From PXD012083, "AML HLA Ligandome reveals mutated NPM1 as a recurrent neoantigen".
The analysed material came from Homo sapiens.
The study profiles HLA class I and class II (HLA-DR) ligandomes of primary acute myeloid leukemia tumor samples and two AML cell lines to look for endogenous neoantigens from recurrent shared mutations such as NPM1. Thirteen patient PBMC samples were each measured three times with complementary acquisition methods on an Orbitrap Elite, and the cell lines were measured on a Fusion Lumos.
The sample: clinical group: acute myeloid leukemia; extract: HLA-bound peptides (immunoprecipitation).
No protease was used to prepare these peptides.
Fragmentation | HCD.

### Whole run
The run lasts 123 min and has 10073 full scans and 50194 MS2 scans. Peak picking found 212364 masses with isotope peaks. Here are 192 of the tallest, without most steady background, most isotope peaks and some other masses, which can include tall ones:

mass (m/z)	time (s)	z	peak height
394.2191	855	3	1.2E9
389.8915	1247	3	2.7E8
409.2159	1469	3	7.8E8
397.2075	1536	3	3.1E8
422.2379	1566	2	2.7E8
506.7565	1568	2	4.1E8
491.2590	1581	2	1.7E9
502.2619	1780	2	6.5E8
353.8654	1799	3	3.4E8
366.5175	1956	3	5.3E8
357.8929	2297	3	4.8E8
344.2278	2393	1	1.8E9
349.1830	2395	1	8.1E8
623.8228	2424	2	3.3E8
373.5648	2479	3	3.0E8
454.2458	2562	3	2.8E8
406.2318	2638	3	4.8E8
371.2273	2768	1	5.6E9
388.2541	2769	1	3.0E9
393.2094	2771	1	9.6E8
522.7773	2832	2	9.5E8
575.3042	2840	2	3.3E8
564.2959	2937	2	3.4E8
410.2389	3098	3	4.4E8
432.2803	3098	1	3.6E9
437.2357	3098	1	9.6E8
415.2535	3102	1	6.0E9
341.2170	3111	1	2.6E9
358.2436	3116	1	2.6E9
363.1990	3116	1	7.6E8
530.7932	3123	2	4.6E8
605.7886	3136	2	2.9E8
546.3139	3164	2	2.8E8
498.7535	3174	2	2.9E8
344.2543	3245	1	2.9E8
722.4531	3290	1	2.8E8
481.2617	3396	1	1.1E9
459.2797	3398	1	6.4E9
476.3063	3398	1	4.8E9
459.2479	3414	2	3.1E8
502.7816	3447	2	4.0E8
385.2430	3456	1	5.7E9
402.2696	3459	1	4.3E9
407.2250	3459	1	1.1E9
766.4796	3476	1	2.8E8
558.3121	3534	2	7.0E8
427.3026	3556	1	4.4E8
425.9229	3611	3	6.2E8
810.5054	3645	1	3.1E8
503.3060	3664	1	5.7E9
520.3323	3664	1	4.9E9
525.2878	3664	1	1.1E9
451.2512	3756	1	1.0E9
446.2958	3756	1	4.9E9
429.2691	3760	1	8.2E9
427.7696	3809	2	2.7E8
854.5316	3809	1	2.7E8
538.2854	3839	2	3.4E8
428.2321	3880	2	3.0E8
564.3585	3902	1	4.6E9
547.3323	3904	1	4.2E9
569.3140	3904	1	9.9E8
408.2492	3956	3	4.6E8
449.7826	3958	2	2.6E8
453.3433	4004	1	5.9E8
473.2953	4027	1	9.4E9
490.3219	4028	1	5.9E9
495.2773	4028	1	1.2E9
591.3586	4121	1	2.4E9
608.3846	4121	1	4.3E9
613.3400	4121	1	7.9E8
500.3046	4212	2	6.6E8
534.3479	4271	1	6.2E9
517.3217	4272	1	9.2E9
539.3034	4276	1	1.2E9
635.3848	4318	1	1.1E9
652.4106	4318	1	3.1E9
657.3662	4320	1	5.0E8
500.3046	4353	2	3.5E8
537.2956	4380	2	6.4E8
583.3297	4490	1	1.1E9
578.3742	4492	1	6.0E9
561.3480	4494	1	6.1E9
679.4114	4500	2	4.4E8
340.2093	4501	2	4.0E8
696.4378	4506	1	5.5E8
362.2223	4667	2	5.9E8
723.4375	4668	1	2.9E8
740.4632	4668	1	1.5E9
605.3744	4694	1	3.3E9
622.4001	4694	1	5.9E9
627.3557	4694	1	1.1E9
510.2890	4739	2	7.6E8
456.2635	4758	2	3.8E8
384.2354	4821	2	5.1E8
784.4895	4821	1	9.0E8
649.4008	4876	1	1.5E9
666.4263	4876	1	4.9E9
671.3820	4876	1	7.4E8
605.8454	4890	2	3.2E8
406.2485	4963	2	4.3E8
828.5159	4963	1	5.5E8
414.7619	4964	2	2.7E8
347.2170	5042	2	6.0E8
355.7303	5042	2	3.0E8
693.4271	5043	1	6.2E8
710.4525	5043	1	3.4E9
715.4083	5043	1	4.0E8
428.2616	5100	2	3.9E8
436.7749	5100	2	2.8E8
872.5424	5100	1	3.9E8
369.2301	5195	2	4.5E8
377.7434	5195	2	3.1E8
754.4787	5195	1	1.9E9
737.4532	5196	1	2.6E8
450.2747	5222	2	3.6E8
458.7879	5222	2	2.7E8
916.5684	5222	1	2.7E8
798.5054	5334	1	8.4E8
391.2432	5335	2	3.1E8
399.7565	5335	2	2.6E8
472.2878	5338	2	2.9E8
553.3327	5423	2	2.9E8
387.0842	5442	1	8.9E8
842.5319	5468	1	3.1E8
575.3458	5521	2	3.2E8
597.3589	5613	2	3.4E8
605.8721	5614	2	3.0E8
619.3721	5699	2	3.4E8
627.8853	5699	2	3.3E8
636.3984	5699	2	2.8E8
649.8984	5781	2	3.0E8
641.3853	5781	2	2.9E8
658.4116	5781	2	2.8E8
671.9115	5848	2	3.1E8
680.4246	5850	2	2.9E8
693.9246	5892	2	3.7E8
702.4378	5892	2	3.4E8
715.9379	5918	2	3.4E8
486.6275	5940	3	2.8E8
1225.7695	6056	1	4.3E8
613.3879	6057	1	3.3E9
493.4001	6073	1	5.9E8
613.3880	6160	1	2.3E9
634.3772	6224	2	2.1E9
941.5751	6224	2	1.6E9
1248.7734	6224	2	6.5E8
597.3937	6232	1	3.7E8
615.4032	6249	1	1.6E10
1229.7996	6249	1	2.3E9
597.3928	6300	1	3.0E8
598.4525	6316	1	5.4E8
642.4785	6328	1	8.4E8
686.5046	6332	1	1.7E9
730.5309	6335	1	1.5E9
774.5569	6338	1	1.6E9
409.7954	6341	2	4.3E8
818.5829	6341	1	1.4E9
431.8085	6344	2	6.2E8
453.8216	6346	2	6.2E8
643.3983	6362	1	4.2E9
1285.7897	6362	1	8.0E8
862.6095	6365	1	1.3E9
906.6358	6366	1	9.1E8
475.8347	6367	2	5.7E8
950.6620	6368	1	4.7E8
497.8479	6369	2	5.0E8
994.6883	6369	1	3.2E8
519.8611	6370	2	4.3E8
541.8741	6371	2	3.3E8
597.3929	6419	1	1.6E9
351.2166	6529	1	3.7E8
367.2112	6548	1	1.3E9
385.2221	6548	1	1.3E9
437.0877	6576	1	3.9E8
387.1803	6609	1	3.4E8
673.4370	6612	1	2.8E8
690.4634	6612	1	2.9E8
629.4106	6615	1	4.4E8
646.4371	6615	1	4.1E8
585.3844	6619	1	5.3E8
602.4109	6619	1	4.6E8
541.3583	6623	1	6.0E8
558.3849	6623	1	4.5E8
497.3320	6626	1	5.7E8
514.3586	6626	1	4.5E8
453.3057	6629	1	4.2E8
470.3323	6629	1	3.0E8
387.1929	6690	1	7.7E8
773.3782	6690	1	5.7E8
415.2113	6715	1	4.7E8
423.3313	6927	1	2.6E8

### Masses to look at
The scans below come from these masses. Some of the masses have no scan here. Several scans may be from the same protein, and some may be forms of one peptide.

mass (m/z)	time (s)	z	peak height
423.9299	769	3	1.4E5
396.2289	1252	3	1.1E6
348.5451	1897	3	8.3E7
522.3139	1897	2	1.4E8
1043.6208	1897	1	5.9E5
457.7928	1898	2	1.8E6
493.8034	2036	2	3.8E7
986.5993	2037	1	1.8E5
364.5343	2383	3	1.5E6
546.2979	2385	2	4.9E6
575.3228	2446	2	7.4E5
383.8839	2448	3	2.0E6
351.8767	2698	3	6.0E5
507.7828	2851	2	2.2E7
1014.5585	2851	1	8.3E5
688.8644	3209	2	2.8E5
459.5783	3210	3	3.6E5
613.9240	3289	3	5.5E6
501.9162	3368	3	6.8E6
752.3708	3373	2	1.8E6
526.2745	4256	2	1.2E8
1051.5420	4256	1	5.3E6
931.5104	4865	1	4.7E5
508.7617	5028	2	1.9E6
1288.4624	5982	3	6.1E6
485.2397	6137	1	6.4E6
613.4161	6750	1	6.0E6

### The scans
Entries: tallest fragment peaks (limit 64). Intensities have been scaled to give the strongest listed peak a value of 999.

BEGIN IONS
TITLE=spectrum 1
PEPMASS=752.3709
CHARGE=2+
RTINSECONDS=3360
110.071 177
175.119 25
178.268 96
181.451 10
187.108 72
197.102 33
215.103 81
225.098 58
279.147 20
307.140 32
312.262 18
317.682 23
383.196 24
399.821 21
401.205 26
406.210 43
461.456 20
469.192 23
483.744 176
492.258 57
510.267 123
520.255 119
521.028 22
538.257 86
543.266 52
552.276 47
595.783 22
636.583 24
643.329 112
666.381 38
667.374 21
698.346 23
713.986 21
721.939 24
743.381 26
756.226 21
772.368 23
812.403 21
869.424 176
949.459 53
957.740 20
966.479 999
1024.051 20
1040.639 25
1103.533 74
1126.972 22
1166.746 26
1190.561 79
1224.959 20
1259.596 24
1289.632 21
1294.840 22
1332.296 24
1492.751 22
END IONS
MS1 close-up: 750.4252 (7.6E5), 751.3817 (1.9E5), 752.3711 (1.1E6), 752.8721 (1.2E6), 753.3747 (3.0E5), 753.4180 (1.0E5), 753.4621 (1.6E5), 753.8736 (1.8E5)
Peaks accounted for:
| m/z | ion |
|---|---|
| 175.119 | y1 |
| 643.329 | y5 |
| 772.368 | y6 |
| 869.424 | y7 |
| 966.479 | y8 |
| 483.744 | y8++ |
| 1103.533 | y9 |
| 552.276 | y9++ |
| 1190.561 | y10 |
| 595.783 | y10++ |
| 1289.632 | y11 |
| 215.103 | b2 |
| 401.205 | b4 |
| 538.257 | b5 |
| 949.459 | y8-NH3 |
| 543.266 | y9-H2O++ |
| 383.196 | b4-H2O |
| 520.255 | b5-H2O |
| 187.108 | a2 |
| 510.267 | a5 |
| 197.102 | int(SH-CO) |
| 225.098 | int(SH) |
| 110.071 | immonium H |
Top hit: DVVSHPPEGPWQR
Assignment confidence: firm, 99%

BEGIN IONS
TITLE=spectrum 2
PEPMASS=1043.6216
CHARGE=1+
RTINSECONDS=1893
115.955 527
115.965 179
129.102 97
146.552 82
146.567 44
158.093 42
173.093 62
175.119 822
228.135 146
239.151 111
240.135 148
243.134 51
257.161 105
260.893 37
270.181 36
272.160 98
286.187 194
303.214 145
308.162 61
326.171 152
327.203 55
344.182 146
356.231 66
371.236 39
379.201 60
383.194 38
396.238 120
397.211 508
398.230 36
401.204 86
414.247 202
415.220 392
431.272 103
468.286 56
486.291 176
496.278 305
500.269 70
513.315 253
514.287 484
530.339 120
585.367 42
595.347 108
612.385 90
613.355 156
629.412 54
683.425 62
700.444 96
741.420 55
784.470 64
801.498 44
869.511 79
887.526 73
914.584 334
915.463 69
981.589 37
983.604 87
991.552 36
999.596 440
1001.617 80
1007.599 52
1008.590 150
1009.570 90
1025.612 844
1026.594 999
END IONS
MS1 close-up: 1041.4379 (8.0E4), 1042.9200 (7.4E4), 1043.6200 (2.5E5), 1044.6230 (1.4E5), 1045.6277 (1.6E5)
Peaks accounted for:
| m/z | ion |
|---|---|
| 175.119 | y1 |
| 303.214 | y2 |
| 431.272 | y3 |
| 530.339 | y4 |
| 629.412 | y5 |
| 700.444 | y6 |
| 801.498 | y7 |
| 914.584 | y8 |
| 243.134 | b2 |
| 344.182 | b3 |
| 415.220 | b4 |
| 514.287 | b5 |
| 613.355 | b6 |
| 741.420 | b7 |
| 869.511 | b8 |
| 513.315 | y4-NH3 |
| 612.385 | y5-NH3 |
| 683.425 | y6-NH3 |
| 784.470 | y7-NH3 |
| 397.211 | b4-H2O |
| 496.278 | b5-H2O |
| 595.347 | b6-H2O |
| 486.291 | a5 |
| 1025.612 | precursor-H2O |
| 1026.594 | precursor-NH3 |
| 173.093 | int(TA) |
| 228.135 | int(VQ) |
| 257.161 | int(QK) |
| 270.181 | int(AVV) |
| 272.160 | int(TAV) |
| 327.203 | int(VVQ) |
| 356.231 | int(VQK) |
Top hit: ELTAVVQKR
Assignment confidence: firm, 99%

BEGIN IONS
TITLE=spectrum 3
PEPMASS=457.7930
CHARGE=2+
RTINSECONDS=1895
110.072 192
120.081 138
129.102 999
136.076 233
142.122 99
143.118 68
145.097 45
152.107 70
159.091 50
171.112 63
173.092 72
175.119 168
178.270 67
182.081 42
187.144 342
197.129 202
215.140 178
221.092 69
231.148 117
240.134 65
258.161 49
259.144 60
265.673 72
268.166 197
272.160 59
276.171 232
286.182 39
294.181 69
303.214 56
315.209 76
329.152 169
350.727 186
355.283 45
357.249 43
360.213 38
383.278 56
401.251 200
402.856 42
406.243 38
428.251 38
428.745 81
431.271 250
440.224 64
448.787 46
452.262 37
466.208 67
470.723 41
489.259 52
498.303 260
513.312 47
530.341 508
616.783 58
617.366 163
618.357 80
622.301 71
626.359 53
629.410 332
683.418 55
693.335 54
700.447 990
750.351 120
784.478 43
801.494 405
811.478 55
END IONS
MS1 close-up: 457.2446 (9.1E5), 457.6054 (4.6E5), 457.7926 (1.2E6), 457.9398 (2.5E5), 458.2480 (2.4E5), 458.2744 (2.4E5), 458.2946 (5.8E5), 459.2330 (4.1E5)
Against scan 2, this peptide measures about 129.04 Da lighter. Recurring here: that scan's y1, y2, y3, y4, y5, y6 and y7. Shifted by that mass: that scan's b3 to 215.140 (b2 here).
Peaks accounted for:
| m/z | ion |
|---|---|
| 175.119 | y1 |
| 303.214 | y2 |
| 431.271 | y3 |
| 530.341 | y4 |
| 265.673 | y4++ |
| 629.410 | y5 |
| 315.209 | y5++ |
| 700.447 | y6 |
| 350.727 | y6++ |
| 801.494 | y7 |
| 401.251 | y7++ |
| 215.140 | b2 |
| 513.312 | y4-NH3 |
| 683.418 | y6-NH3 |
| 197.129 | b2-H2O |
| 268.166 | b3-H2O |
| 187.144 | a2 |
| 448.787 | precursor-H2O++ |
| 143.118 | int(AV-CO) |
| 145.097 | int(TA-CO) |
| 171.112 | int(AV) |
| 173.092 | int(TA) |
| 272.160 | int(TAV) |
Top hit: LTAVVQKR
Assignment confidence: firm, 99%

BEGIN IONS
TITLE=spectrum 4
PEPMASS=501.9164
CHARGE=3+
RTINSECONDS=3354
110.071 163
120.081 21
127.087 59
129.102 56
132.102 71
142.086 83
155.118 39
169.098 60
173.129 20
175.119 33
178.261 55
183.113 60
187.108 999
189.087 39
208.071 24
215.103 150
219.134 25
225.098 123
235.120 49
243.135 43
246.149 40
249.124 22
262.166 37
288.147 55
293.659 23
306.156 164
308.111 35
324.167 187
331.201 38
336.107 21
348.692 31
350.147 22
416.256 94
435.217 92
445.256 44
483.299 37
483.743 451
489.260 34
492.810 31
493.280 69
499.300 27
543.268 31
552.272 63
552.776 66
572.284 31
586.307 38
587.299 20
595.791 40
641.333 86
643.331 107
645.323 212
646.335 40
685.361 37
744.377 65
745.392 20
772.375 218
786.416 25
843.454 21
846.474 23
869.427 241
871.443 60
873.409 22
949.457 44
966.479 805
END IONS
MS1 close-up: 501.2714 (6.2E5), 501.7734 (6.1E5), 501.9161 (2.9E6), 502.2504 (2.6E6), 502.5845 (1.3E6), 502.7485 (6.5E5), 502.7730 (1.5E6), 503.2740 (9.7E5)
Same neutral mass as scan 1, in a different charge state and at about the same time. Shared peaks include scan 1's y1, y5, y6, y7, y8, y8++, y9++ and y10++.
Peaks accounted for:
| m/z | ion |
|---|---|
| 175.119 | y1 |
| 489.260 | y3 |
| 586.307 | y4 |
| 293.659 | y4++ |
| 643.331 | y5 |
| 772.375 | y6 |
| 869.427 | y7 |
| 435.217 | y7++ |
| 966.479 | y8 |
| 483.743 | y8++ |
| 552.272 | y9++ |
| 595.791 | y10++ |
| 645.323 | y11++ |
| 215.103 | b2 |
| 949.457 | y8-NH3 |
| 543.268 | y9-H2O++ |
| 187.108 | a2 |
| 225.098 | int(SH) |
| 235.120 | int(HP) |
| 306.156 | int(VSH-H2O) |
| 324.167 | int(VSH) |
| 110.071 | immonium H |
| 552.776 | y9++ 13C |
Top hit: DVVSHPPEGPWQR
Assignment confidence: firm, 99%

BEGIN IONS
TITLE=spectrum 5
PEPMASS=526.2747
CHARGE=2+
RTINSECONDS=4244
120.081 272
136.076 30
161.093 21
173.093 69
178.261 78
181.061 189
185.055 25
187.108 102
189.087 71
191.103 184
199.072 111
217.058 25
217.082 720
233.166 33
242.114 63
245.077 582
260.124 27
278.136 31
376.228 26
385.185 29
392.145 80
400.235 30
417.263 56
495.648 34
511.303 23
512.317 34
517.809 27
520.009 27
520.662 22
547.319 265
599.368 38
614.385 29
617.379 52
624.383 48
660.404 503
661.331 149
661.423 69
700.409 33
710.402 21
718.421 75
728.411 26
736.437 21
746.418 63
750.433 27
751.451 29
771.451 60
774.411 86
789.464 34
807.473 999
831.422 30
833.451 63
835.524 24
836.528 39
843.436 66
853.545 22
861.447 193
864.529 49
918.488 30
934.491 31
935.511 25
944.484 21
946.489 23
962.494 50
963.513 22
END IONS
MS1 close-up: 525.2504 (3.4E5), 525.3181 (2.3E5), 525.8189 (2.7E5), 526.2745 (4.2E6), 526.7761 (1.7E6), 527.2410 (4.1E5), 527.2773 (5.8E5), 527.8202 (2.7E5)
Peaks accounted for:
| m/z | ion |
|---|---|
| 191.103 | y2 |
| 278.136 | y3 |
| 547.319 | y5 |
| 660.404 | y6 |
| 807.473 | y7 |
| 245.077 | b2 |
| 392.145 | b3 |
| 661.331 | b5 |
| 774.411 | b6 |
| 861.447 | b7 |
| 962.494 | b8 |
| 173.093 | y2-H2O |
| 260.124 | y3-H2O |
| 789.464 | y7-H2O |
| 843.436 | b7-H2O |
| 944.484 | b8-H2O |
| 217.082 | a2 |
| 746.418 | a6 |
| 833.451 | a7 |
| 161.093 | int(ST-CO) |
| 189.087 | int(ST) |
| 417.263 | int(FLR) |
| 120.081 | immonium F |
Top hit: DEFLRISTA
Assignment confidence: firm, 99%

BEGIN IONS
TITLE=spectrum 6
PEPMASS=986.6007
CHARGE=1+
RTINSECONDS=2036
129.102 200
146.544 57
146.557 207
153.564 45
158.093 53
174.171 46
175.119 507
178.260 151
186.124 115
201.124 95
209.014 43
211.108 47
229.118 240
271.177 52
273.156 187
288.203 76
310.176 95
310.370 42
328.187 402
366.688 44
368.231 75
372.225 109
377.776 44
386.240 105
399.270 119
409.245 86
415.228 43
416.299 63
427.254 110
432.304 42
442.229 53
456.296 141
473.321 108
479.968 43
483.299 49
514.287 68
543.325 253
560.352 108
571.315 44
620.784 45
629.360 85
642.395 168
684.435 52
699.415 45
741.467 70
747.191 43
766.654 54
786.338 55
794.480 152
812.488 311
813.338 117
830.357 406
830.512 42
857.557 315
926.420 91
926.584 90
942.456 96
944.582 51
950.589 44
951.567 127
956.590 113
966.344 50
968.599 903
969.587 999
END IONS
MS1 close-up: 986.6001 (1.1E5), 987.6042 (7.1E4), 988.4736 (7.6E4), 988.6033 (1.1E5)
Peaks accounted for:
| m/z | ion |
|---|---|
| 175.119 | y1 |
| 288.203 | y2 |
| 416.299 | y3 |
| 473.321 | y4 |
| 560.352 | y5 |
| 857.557 | y8 |
| 229.118 | b2 |
| 328.187 | b3 |
| 427.254 | b4 |
| 514.287 | b5 |
| 571.315 | b6 |
| 812.488 | b8 |
| 456.296 | y4-NH3 |
| 543.325 | y5-NH3 |
| 642.395 | y6-NH3 |
| 741.467 | y7-NH3 |
| 409.245 | b4-H2O |
| 794.480 | b8-H2O |
| 201.124 | a2 |
| 968.599 | precursor-H2O |
| 186.124 | int(GK) |
| 273.156 | int(SGK) |
| 372.225 | int(VSGK) |
| 386.240 | int(SGKL) |
Top hit: EVVVSGKLR
Assignment confidence: firm, 99%

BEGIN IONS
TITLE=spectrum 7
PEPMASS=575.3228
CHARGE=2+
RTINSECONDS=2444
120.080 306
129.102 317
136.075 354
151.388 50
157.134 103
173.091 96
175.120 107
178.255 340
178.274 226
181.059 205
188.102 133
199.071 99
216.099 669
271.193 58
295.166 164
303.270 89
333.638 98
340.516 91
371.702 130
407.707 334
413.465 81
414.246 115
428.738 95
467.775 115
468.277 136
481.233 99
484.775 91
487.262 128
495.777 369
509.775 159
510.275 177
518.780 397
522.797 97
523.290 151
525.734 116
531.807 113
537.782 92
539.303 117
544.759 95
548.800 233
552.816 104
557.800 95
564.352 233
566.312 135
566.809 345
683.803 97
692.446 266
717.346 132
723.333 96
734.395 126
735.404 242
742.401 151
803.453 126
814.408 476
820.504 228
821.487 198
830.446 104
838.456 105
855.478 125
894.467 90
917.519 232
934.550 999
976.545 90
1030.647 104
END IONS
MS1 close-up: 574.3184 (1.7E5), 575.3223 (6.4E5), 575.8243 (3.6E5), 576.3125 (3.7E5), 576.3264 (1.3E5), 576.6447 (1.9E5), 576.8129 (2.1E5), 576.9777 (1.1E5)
Peaks accounted for:
| m/z | ion |
|---|---|
| 295.166 | y2 |
| 564.352 | y4 |
| 692.446 | y5 |
| 820.504 | y6 |
| 934.550 | y7 |
| 467.775 | y7++ |
| 531.807 | y8++ |
| 216.099 | b2 |
| 742.401 | b6 |
| 371.702 | b6++ |
| 855.478 | b7 |
| 509.775 | b8++ |
| 917.519 | y7-NH3 |
| 523.290 | y8-NH3++ |
| 199.071 | b2-NH3 |
| 838.456 | b7-NH3 |
| 188.102 | a2 |
| 566.312 | precursor-H2O++ |
| 566.809 | precursor-NH3++ |
| 136.075 | immonium Y |
| 468.277 | y7++ 13C |
| 510.275 | b8++ 13C |
Top hit: SQNQKRLYI
Assignment confidence: firm, 99%

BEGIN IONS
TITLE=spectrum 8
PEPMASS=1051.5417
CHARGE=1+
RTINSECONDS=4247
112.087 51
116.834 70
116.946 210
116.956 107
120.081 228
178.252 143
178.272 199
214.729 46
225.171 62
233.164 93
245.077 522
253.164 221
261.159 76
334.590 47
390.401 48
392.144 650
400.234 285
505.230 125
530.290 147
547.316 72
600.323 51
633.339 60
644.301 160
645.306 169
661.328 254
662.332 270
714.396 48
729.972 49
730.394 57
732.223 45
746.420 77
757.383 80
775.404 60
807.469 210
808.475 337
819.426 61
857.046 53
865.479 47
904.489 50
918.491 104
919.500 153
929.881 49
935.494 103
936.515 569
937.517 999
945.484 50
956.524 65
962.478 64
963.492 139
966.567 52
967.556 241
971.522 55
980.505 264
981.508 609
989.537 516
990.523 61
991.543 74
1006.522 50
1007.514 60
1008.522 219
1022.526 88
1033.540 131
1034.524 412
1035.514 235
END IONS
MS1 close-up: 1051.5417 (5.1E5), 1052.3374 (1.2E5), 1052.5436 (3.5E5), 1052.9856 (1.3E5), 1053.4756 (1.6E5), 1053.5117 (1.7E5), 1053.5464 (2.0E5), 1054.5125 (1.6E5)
Same neutral mass as scan 5, at another charge and at about the same time. Recurring here: that scan's b2, b3, b5, b8, y5 and y7.
Peaks accounted for:
| m/z | ion |
|---|---|
| 547.316 | y5 |
| 807.469 | y7 |
| 936.515 | y8 |
| 245.077 | b2 |
| 392.144 | b3 |
| 505.230 | b4 |
| 661.328 | b5 |
| 962.478 | b8 |
| 530.290 | y5-NH3 |
| 918.491 | y8-H2O |
| 644.301 | b5-NH3 |
| 757.383 | b6-NH3 |
| 1033.540 | precursor-H2O |
| 1034.524 | precursor-NH3 |
| 112.087 | immonium R-NH3 |
| 120.081 | immonium F |
Top hit: DEFLRISTA
Assignment confidence: firm, 99%

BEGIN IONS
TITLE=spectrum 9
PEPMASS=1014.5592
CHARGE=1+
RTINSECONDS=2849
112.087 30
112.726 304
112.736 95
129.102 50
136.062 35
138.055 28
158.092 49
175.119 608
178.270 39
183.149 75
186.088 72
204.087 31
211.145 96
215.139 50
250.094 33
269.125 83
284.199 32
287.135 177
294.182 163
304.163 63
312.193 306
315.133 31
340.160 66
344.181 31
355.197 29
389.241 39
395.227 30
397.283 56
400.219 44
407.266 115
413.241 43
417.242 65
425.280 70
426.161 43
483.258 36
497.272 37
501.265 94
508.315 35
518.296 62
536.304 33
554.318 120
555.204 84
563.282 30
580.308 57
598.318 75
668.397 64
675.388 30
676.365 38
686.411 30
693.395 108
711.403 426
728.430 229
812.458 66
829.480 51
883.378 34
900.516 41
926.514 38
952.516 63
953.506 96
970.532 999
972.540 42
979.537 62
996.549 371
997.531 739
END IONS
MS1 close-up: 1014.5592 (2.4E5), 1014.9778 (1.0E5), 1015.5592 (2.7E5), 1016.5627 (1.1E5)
Peaks accounted for:
| m/z | ion |
|---|---|
| 175.119 | y1 |
| 304.163 | y2 |
| 417.242 | y3 |
| 518.296 | y4 |
| 728.430 | y6 |
| 829.480 | y7 |
| 900.516 | y8 |
| 186.088 | b2 |
| 287.135 | b3 |
| 497.272 | b5 |
| 598.318 | b6 |
| 711.403 | b7 |
| 501.265 | y4-NH3 |
| 812.458 | y7-NH3 |
| 580.308 | b6-H2O |
| 693.395 | b7-H2O |
| 158.092 | a2 |
| 996.549 | precursor-H2O |
| 997.531 | precursor-NH3 |
| 183.149 | int(PL-CO) |
| 211.145 | int(PL) |
| 215.139 | int(LT) |
| 294.182 | int(TPL-H2O) |
| 312.193 | int(TPL) |
| 344.181 | int(TIE) |
| 413.241 | int(TPLT) |
| 425.280 | int(PLTI) |
| 554.318 | int(PLTIE) |
| 112.087 | immonium R-NH3 |
Top hit: NATPLTIER
Assignment confidence: firm, 99%

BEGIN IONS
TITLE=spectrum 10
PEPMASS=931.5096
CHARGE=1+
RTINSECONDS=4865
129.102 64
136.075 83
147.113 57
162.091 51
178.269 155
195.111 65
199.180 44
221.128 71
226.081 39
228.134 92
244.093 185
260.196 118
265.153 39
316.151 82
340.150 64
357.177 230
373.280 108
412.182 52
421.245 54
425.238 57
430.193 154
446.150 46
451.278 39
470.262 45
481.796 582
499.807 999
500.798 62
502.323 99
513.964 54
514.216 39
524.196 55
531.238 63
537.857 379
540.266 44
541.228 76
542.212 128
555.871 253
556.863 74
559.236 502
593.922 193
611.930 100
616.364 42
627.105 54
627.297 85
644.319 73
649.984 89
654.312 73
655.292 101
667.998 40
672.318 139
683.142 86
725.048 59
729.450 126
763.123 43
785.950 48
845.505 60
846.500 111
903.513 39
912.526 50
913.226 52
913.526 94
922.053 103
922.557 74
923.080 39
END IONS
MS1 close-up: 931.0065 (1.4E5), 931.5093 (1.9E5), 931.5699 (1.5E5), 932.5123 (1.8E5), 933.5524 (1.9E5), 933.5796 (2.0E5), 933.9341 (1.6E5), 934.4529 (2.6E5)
Peaks accounted for:
| m/z | ion |
|---|---|
| 147.113 | y1 |
| 260.196 | y2 |
| 373.280 | y3 |
| 502.323 | y4 |
| 616.364 | y5 |
| 729.450 | y6 |
| 316.151 | b3 |
| 430.193 | b4 |
| 559.236 | b5 |
| 672.318 | b6 |
| 129.102 | y1-H2O |
| 412.182 | b4-H2O |
| 541.228 | b5-H2O |
| 542.212 | b5-NH3 |
| 654.312 | b6-H2O |
| 655.292 | b6-NH3 |
| 531.238 | a5 |
| 357.177 | int(LNE) |
| 470.262 | int(LNEL) |
Top hit: SDLNELLK
Assignment confidence: firm, 99%

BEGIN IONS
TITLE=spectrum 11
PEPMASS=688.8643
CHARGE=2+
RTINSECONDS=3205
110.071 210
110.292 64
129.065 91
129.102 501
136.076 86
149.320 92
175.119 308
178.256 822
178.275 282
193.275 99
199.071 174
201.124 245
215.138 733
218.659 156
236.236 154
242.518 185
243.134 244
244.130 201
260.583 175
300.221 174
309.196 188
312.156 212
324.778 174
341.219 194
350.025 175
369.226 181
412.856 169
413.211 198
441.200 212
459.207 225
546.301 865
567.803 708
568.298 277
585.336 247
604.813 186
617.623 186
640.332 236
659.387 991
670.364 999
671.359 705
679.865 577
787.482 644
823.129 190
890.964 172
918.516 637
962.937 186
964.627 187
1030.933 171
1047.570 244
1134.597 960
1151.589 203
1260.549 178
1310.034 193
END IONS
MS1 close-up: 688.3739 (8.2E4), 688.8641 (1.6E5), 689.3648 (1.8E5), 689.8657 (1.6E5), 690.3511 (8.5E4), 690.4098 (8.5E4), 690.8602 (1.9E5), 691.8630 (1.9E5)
Peaks accounted for:
| m/z | ion |
|---|---|
| 175.119 | y1 |
| 546.301 | y5 |
| 659.387 | y6 |
| 787.482 | y7 |
| 918.516 | y8 |
| 1047.570 | y9 |
| 1134.597 | y10 |
| 567.803 | y10++ |
| 243.134 | b2 |
| 459.207 | b4 |
| 312.156 | b3-H2O |
| 441.200 | b4-H2O |
| 215.138 | a2 |
| 679.865 | precursor-H2O++ |
| 201.124 | int(IS) |
Top hit: EISEMKLSVNAR
Assignment confidence: firm, 99%

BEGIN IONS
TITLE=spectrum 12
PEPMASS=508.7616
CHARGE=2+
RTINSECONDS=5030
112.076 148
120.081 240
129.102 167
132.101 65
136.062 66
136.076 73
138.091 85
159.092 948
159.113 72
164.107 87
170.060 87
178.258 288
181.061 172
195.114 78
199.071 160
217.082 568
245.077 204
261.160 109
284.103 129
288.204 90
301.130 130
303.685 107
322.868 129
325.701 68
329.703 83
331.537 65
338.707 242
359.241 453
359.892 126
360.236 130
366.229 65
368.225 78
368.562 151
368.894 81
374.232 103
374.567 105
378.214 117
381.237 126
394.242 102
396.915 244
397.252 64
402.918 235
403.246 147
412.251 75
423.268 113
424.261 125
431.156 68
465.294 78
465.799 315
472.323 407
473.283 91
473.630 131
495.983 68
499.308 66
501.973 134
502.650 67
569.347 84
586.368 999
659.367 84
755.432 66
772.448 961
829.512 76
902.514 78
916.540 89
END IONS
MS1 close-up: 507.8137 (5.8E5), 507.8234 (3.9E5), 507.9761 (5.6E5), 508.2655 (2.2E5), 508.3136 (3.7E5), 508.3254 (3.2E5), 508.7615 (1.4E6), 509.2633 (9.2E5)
Peaks accounted for:
| m/z | ion |
|---|---|
| 132.101 | y1 |
| 288.204 | y2 |
| 359.241 | y3 |
| 472.323 | y4 |
| 586.368 | y5 |
| 772.448 | y6 |
| 245.077 | b2 |
| 431.156 | b3 |
| 569.347 | y5-NH3 |
| 378.214 | y6-NH3++ |
| 217.082 | a2 |
| 301.130 | int(WN) |
| 159.092 | immonium W |
Top hit: DEWNIARL
Assignment confidence: firm, 99%

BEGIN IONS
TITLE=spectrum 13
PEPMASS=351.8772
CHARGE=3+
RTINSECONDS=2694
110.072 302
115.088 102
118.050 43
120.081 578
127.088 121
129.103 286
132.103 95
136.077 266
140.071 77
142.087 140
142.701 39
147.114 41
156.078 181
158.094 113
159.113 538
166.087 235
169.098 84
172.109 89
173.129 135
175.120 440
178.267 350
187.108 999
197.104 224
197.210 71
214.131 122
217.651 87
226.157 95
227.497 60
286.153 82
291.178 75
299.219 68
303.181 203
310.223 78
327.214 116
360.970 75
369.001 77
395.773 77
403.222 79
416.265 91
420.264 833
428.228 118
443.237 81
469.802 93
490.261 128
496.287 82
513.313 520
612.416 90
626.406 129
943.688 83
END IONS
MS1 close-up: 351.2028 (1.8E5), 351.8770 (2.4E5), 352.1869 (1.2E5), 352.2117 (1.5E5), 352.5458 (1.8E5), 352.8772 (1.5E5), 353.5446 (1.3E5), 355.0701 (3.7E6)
Peaks accounted for:
| m/z | ion |
|---|---|
| 175.120 | y1 |
| 303.181 | y2 |
| 416.265 | y3 |
| 513.313 | y4 |
| 626.406 | y5 |
| 420.264 | y7++ |
| 469.802 | y8++ |
| 428.228 | b4 |
| 158.094 | y1-NH3 |
| 286.153 | y2-NH3 |
| 496.287 | y4-NH3 |
| 187.108 | a2 |
| 214.131 | int(GR) |
| 327.214 | int(GRI) |
Top hit: DVGRIPLQR
Assignment confidence: firm, 99%

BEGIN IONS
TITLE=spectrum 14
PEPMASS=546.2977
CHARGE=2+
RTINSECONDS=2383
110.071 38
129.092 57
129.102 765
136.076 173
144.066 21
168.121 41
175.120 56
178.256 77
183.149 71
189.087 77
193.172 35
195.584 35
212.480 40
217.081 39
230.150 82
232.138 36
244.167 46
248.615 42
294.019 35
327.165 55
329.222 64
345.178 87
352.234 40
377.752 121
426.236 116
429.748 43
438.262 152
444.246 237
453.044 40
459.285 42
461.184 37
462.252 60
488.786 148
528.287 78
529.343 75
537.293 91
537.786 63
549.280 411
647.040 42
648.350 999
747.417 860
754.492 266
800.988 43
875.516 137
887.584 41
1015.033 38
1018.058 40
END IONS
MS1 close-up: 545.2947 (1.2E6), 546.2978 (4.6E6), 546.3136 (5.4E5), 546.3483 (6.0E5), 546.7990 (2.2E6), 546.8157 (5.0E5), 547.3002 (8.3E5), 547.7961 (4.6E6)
Peaks accounted for:
| m/z | ion |
|---|---|
| 175.120 | y1 |
| 232.138 | y2 |
| 462.252 | y4 |
| 549.280 | y5 |
| 648.350 | y6 |
| 747.417 | y7 |
| 875.516 | y8 |
| 438.262 | y8++ |
| 488.786 | y9++ |
| 217.081 | b2 |
| 345.178 | b3 |
| 444.246 | b4 |
| 429.748 | y8-NH3++ |
| 327.165 | b3-H2O |
| 426.236 | b4-H2O |
| 189.087 | a2 |
| 537.293 | precursor-H2O++ |
| 537.786 | precursor-NH3++ |
| 230.150 | int(TK) |
Top hit: DTKVVSMVGR
Assignment confidence: firm, 99%

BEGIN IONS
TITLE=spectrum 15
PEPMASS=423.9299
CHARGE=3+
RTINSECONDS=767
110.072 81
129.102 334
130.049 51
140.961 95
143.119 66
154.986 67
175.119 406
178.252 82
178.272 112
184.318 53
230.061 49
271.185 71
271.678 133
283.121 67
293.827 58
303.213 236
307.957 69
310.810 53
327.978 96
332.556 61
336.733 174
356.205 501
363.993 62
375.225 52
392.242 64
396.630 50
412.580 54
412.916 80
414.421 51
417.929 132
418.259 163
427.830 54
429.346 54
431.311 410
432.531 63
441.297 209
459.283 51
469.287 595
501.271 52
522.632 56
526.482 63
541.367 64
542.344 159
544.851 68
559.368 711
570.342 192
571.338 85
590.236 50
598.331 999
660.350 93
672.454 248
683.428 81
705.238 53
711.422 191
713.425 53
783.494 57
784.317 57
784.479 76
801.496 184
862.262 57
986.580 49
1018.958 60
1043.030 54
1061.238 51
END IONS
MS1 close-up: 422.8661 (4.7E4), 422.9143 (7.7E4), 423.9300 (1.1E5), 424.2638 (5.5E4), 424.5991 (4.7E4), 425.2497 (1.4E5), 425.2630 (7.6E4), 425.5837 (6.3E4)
Peaks accounted for:
| m/z | ion |
|---|---|
| 175.119 | y1 |
| 303.213 | y2 |
| 431.311 | y3 |
| 559.368 | y4 |
| 672.454 | y5 |
| 336.733 | y5++ |
| 801.496 | y6 |
| 356.205 | b4 |
| 469.287 | b5 |
| 598.331 | b6 |
| 711.422 | b7 |
| 542.344 | y4-NH3 |
| 271.678 | y4-NH3++ |
| 783.494 | y6-H2O |
| 392.242 | y6-H2O++ |
| 271.185 | a3 |
| 441.297 | a5 |
| 417.929 | precursor-H2O+++ |
| 418.259 | precursor-NH3+++ |
Top hit: RAAGIEIQKKR
Assignment confidence: firm, 99%

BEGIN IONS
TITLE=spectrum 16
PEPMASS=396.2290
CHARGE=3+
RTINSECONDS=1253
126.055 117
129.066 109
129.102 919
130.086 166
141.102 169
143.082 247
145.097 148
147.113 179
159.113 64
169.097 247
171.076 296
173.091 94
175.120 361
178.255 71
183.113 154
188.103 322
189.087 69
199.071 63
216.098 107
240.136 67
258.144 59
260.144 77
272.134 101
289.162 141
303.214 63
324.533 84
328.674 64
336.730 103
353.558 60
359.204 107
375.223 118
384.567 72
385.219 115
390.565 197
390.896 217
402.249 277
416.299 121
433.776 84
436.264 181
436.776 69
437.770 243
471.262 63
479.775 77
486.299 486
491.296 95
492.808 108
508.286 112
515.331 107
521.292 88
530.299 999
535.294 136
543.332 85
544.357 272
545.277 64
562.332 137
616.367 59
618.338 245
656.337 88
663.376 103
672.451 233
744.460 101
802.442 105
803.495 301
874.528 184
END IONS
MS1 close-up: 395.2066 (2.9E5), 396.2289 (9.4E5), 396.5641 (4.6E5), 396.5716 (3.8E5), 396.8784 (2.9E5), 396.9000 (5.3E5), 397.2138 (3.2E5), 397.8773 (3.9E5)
Peaks accounted for:
| m/z | ion |
|---|---|
| 175.120 | y1 |
| 303.214 | y2 |
| 416.299 | y3 |
| 544.357 | y4 |
| 672.451 | y5 |
| 336.730 | y5++ |
| 803.495 | y6 |
| 402.249 | y6++ |
| 874.528 | y7 |
| 437.770 | y7++ |
| 486.299 | y8++ |
| 324.533 | y8+++ |
| 216.098 | b2 |
| 199.071 | b2-NH3 |
| 188.103 | a2 |
Top hit: NTPAMKQIKR
Assignment confidence: firm, 99%

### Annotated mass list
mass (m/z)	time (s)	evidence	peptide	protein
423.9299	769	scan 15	RAAGIEIQKKR	CDC5L
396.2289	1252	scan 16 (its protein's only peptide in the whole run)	NTPAMKQIKR	HASPIN (rests on one peptide)
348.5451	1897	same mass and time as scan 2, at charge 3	ELTAVVQKR	RPS3
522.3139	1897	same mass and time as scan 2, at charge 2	ELTAVVQKR	RPS3
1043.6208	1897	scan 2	ELTAVVQKR	RPS3
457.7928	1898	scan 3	LTAVVQKR	RPS3
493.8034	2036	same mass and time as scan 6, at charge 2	EVVVSGKLR	RPS3
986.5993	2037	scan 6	EVVVSGKLR	RPS3
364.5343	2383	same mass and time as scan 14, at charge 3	DTKVVSMVGR	POLD1
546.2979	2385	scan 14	DTKVVSMVGR	POLD1
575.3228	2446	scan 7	SQNQKRLYI	NAA50
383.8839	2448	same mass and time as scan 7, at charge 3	SQNQKRLYI	NAA50
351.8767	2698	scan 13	DVGRIPLQR	KDM4C
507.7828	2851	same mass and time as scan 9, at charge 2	NATPLTIER	ZMIZ1 (or a close relative)
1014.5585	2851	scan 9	NATPLTIER	ZMIZ1 (or a close relative)
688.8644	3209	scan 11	EISEMKLSVNAR	ARPC4
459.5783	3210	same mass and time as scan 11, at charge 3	EISEMKLSVNAR	ARPC4
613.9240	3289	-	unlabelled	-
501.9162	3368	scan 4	DVVSHPPEGPWQR	POLD1
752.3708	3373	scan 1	DVVSHPPEGPWQR	POLD1
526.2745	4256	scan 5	DEFLRISTA	GNAS
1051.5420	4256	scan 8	DEFLRISTA	GNAS
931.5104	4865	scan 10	SDLNELLK	MRPL12
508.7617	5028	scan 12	DEWNIARL	KDM4C
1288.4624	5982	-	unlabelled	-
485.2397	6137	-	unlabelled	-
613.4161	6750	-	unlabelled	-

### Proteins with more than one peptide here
- Scans 1, 4 and 14: 2 peptides of DNA polymerase delta catalytic subunit (POLD1, P28340). These scans cover residues 294-306 and 445-454 of its 1107 residues.
- Scans 2, 3 and 6: 3 peptides of Small ribosomal subunit protein uS3 (RPS3, P23396). These scans cover residues 68-76 and 135-143 of its 243 residues.
- Scans 12 and 13: 2 peptides of Lysine-specific demethylase 4C (KDM4C, Q9H3R0). These scans cover residues 148-155 and 797-805 of its 1056 residues.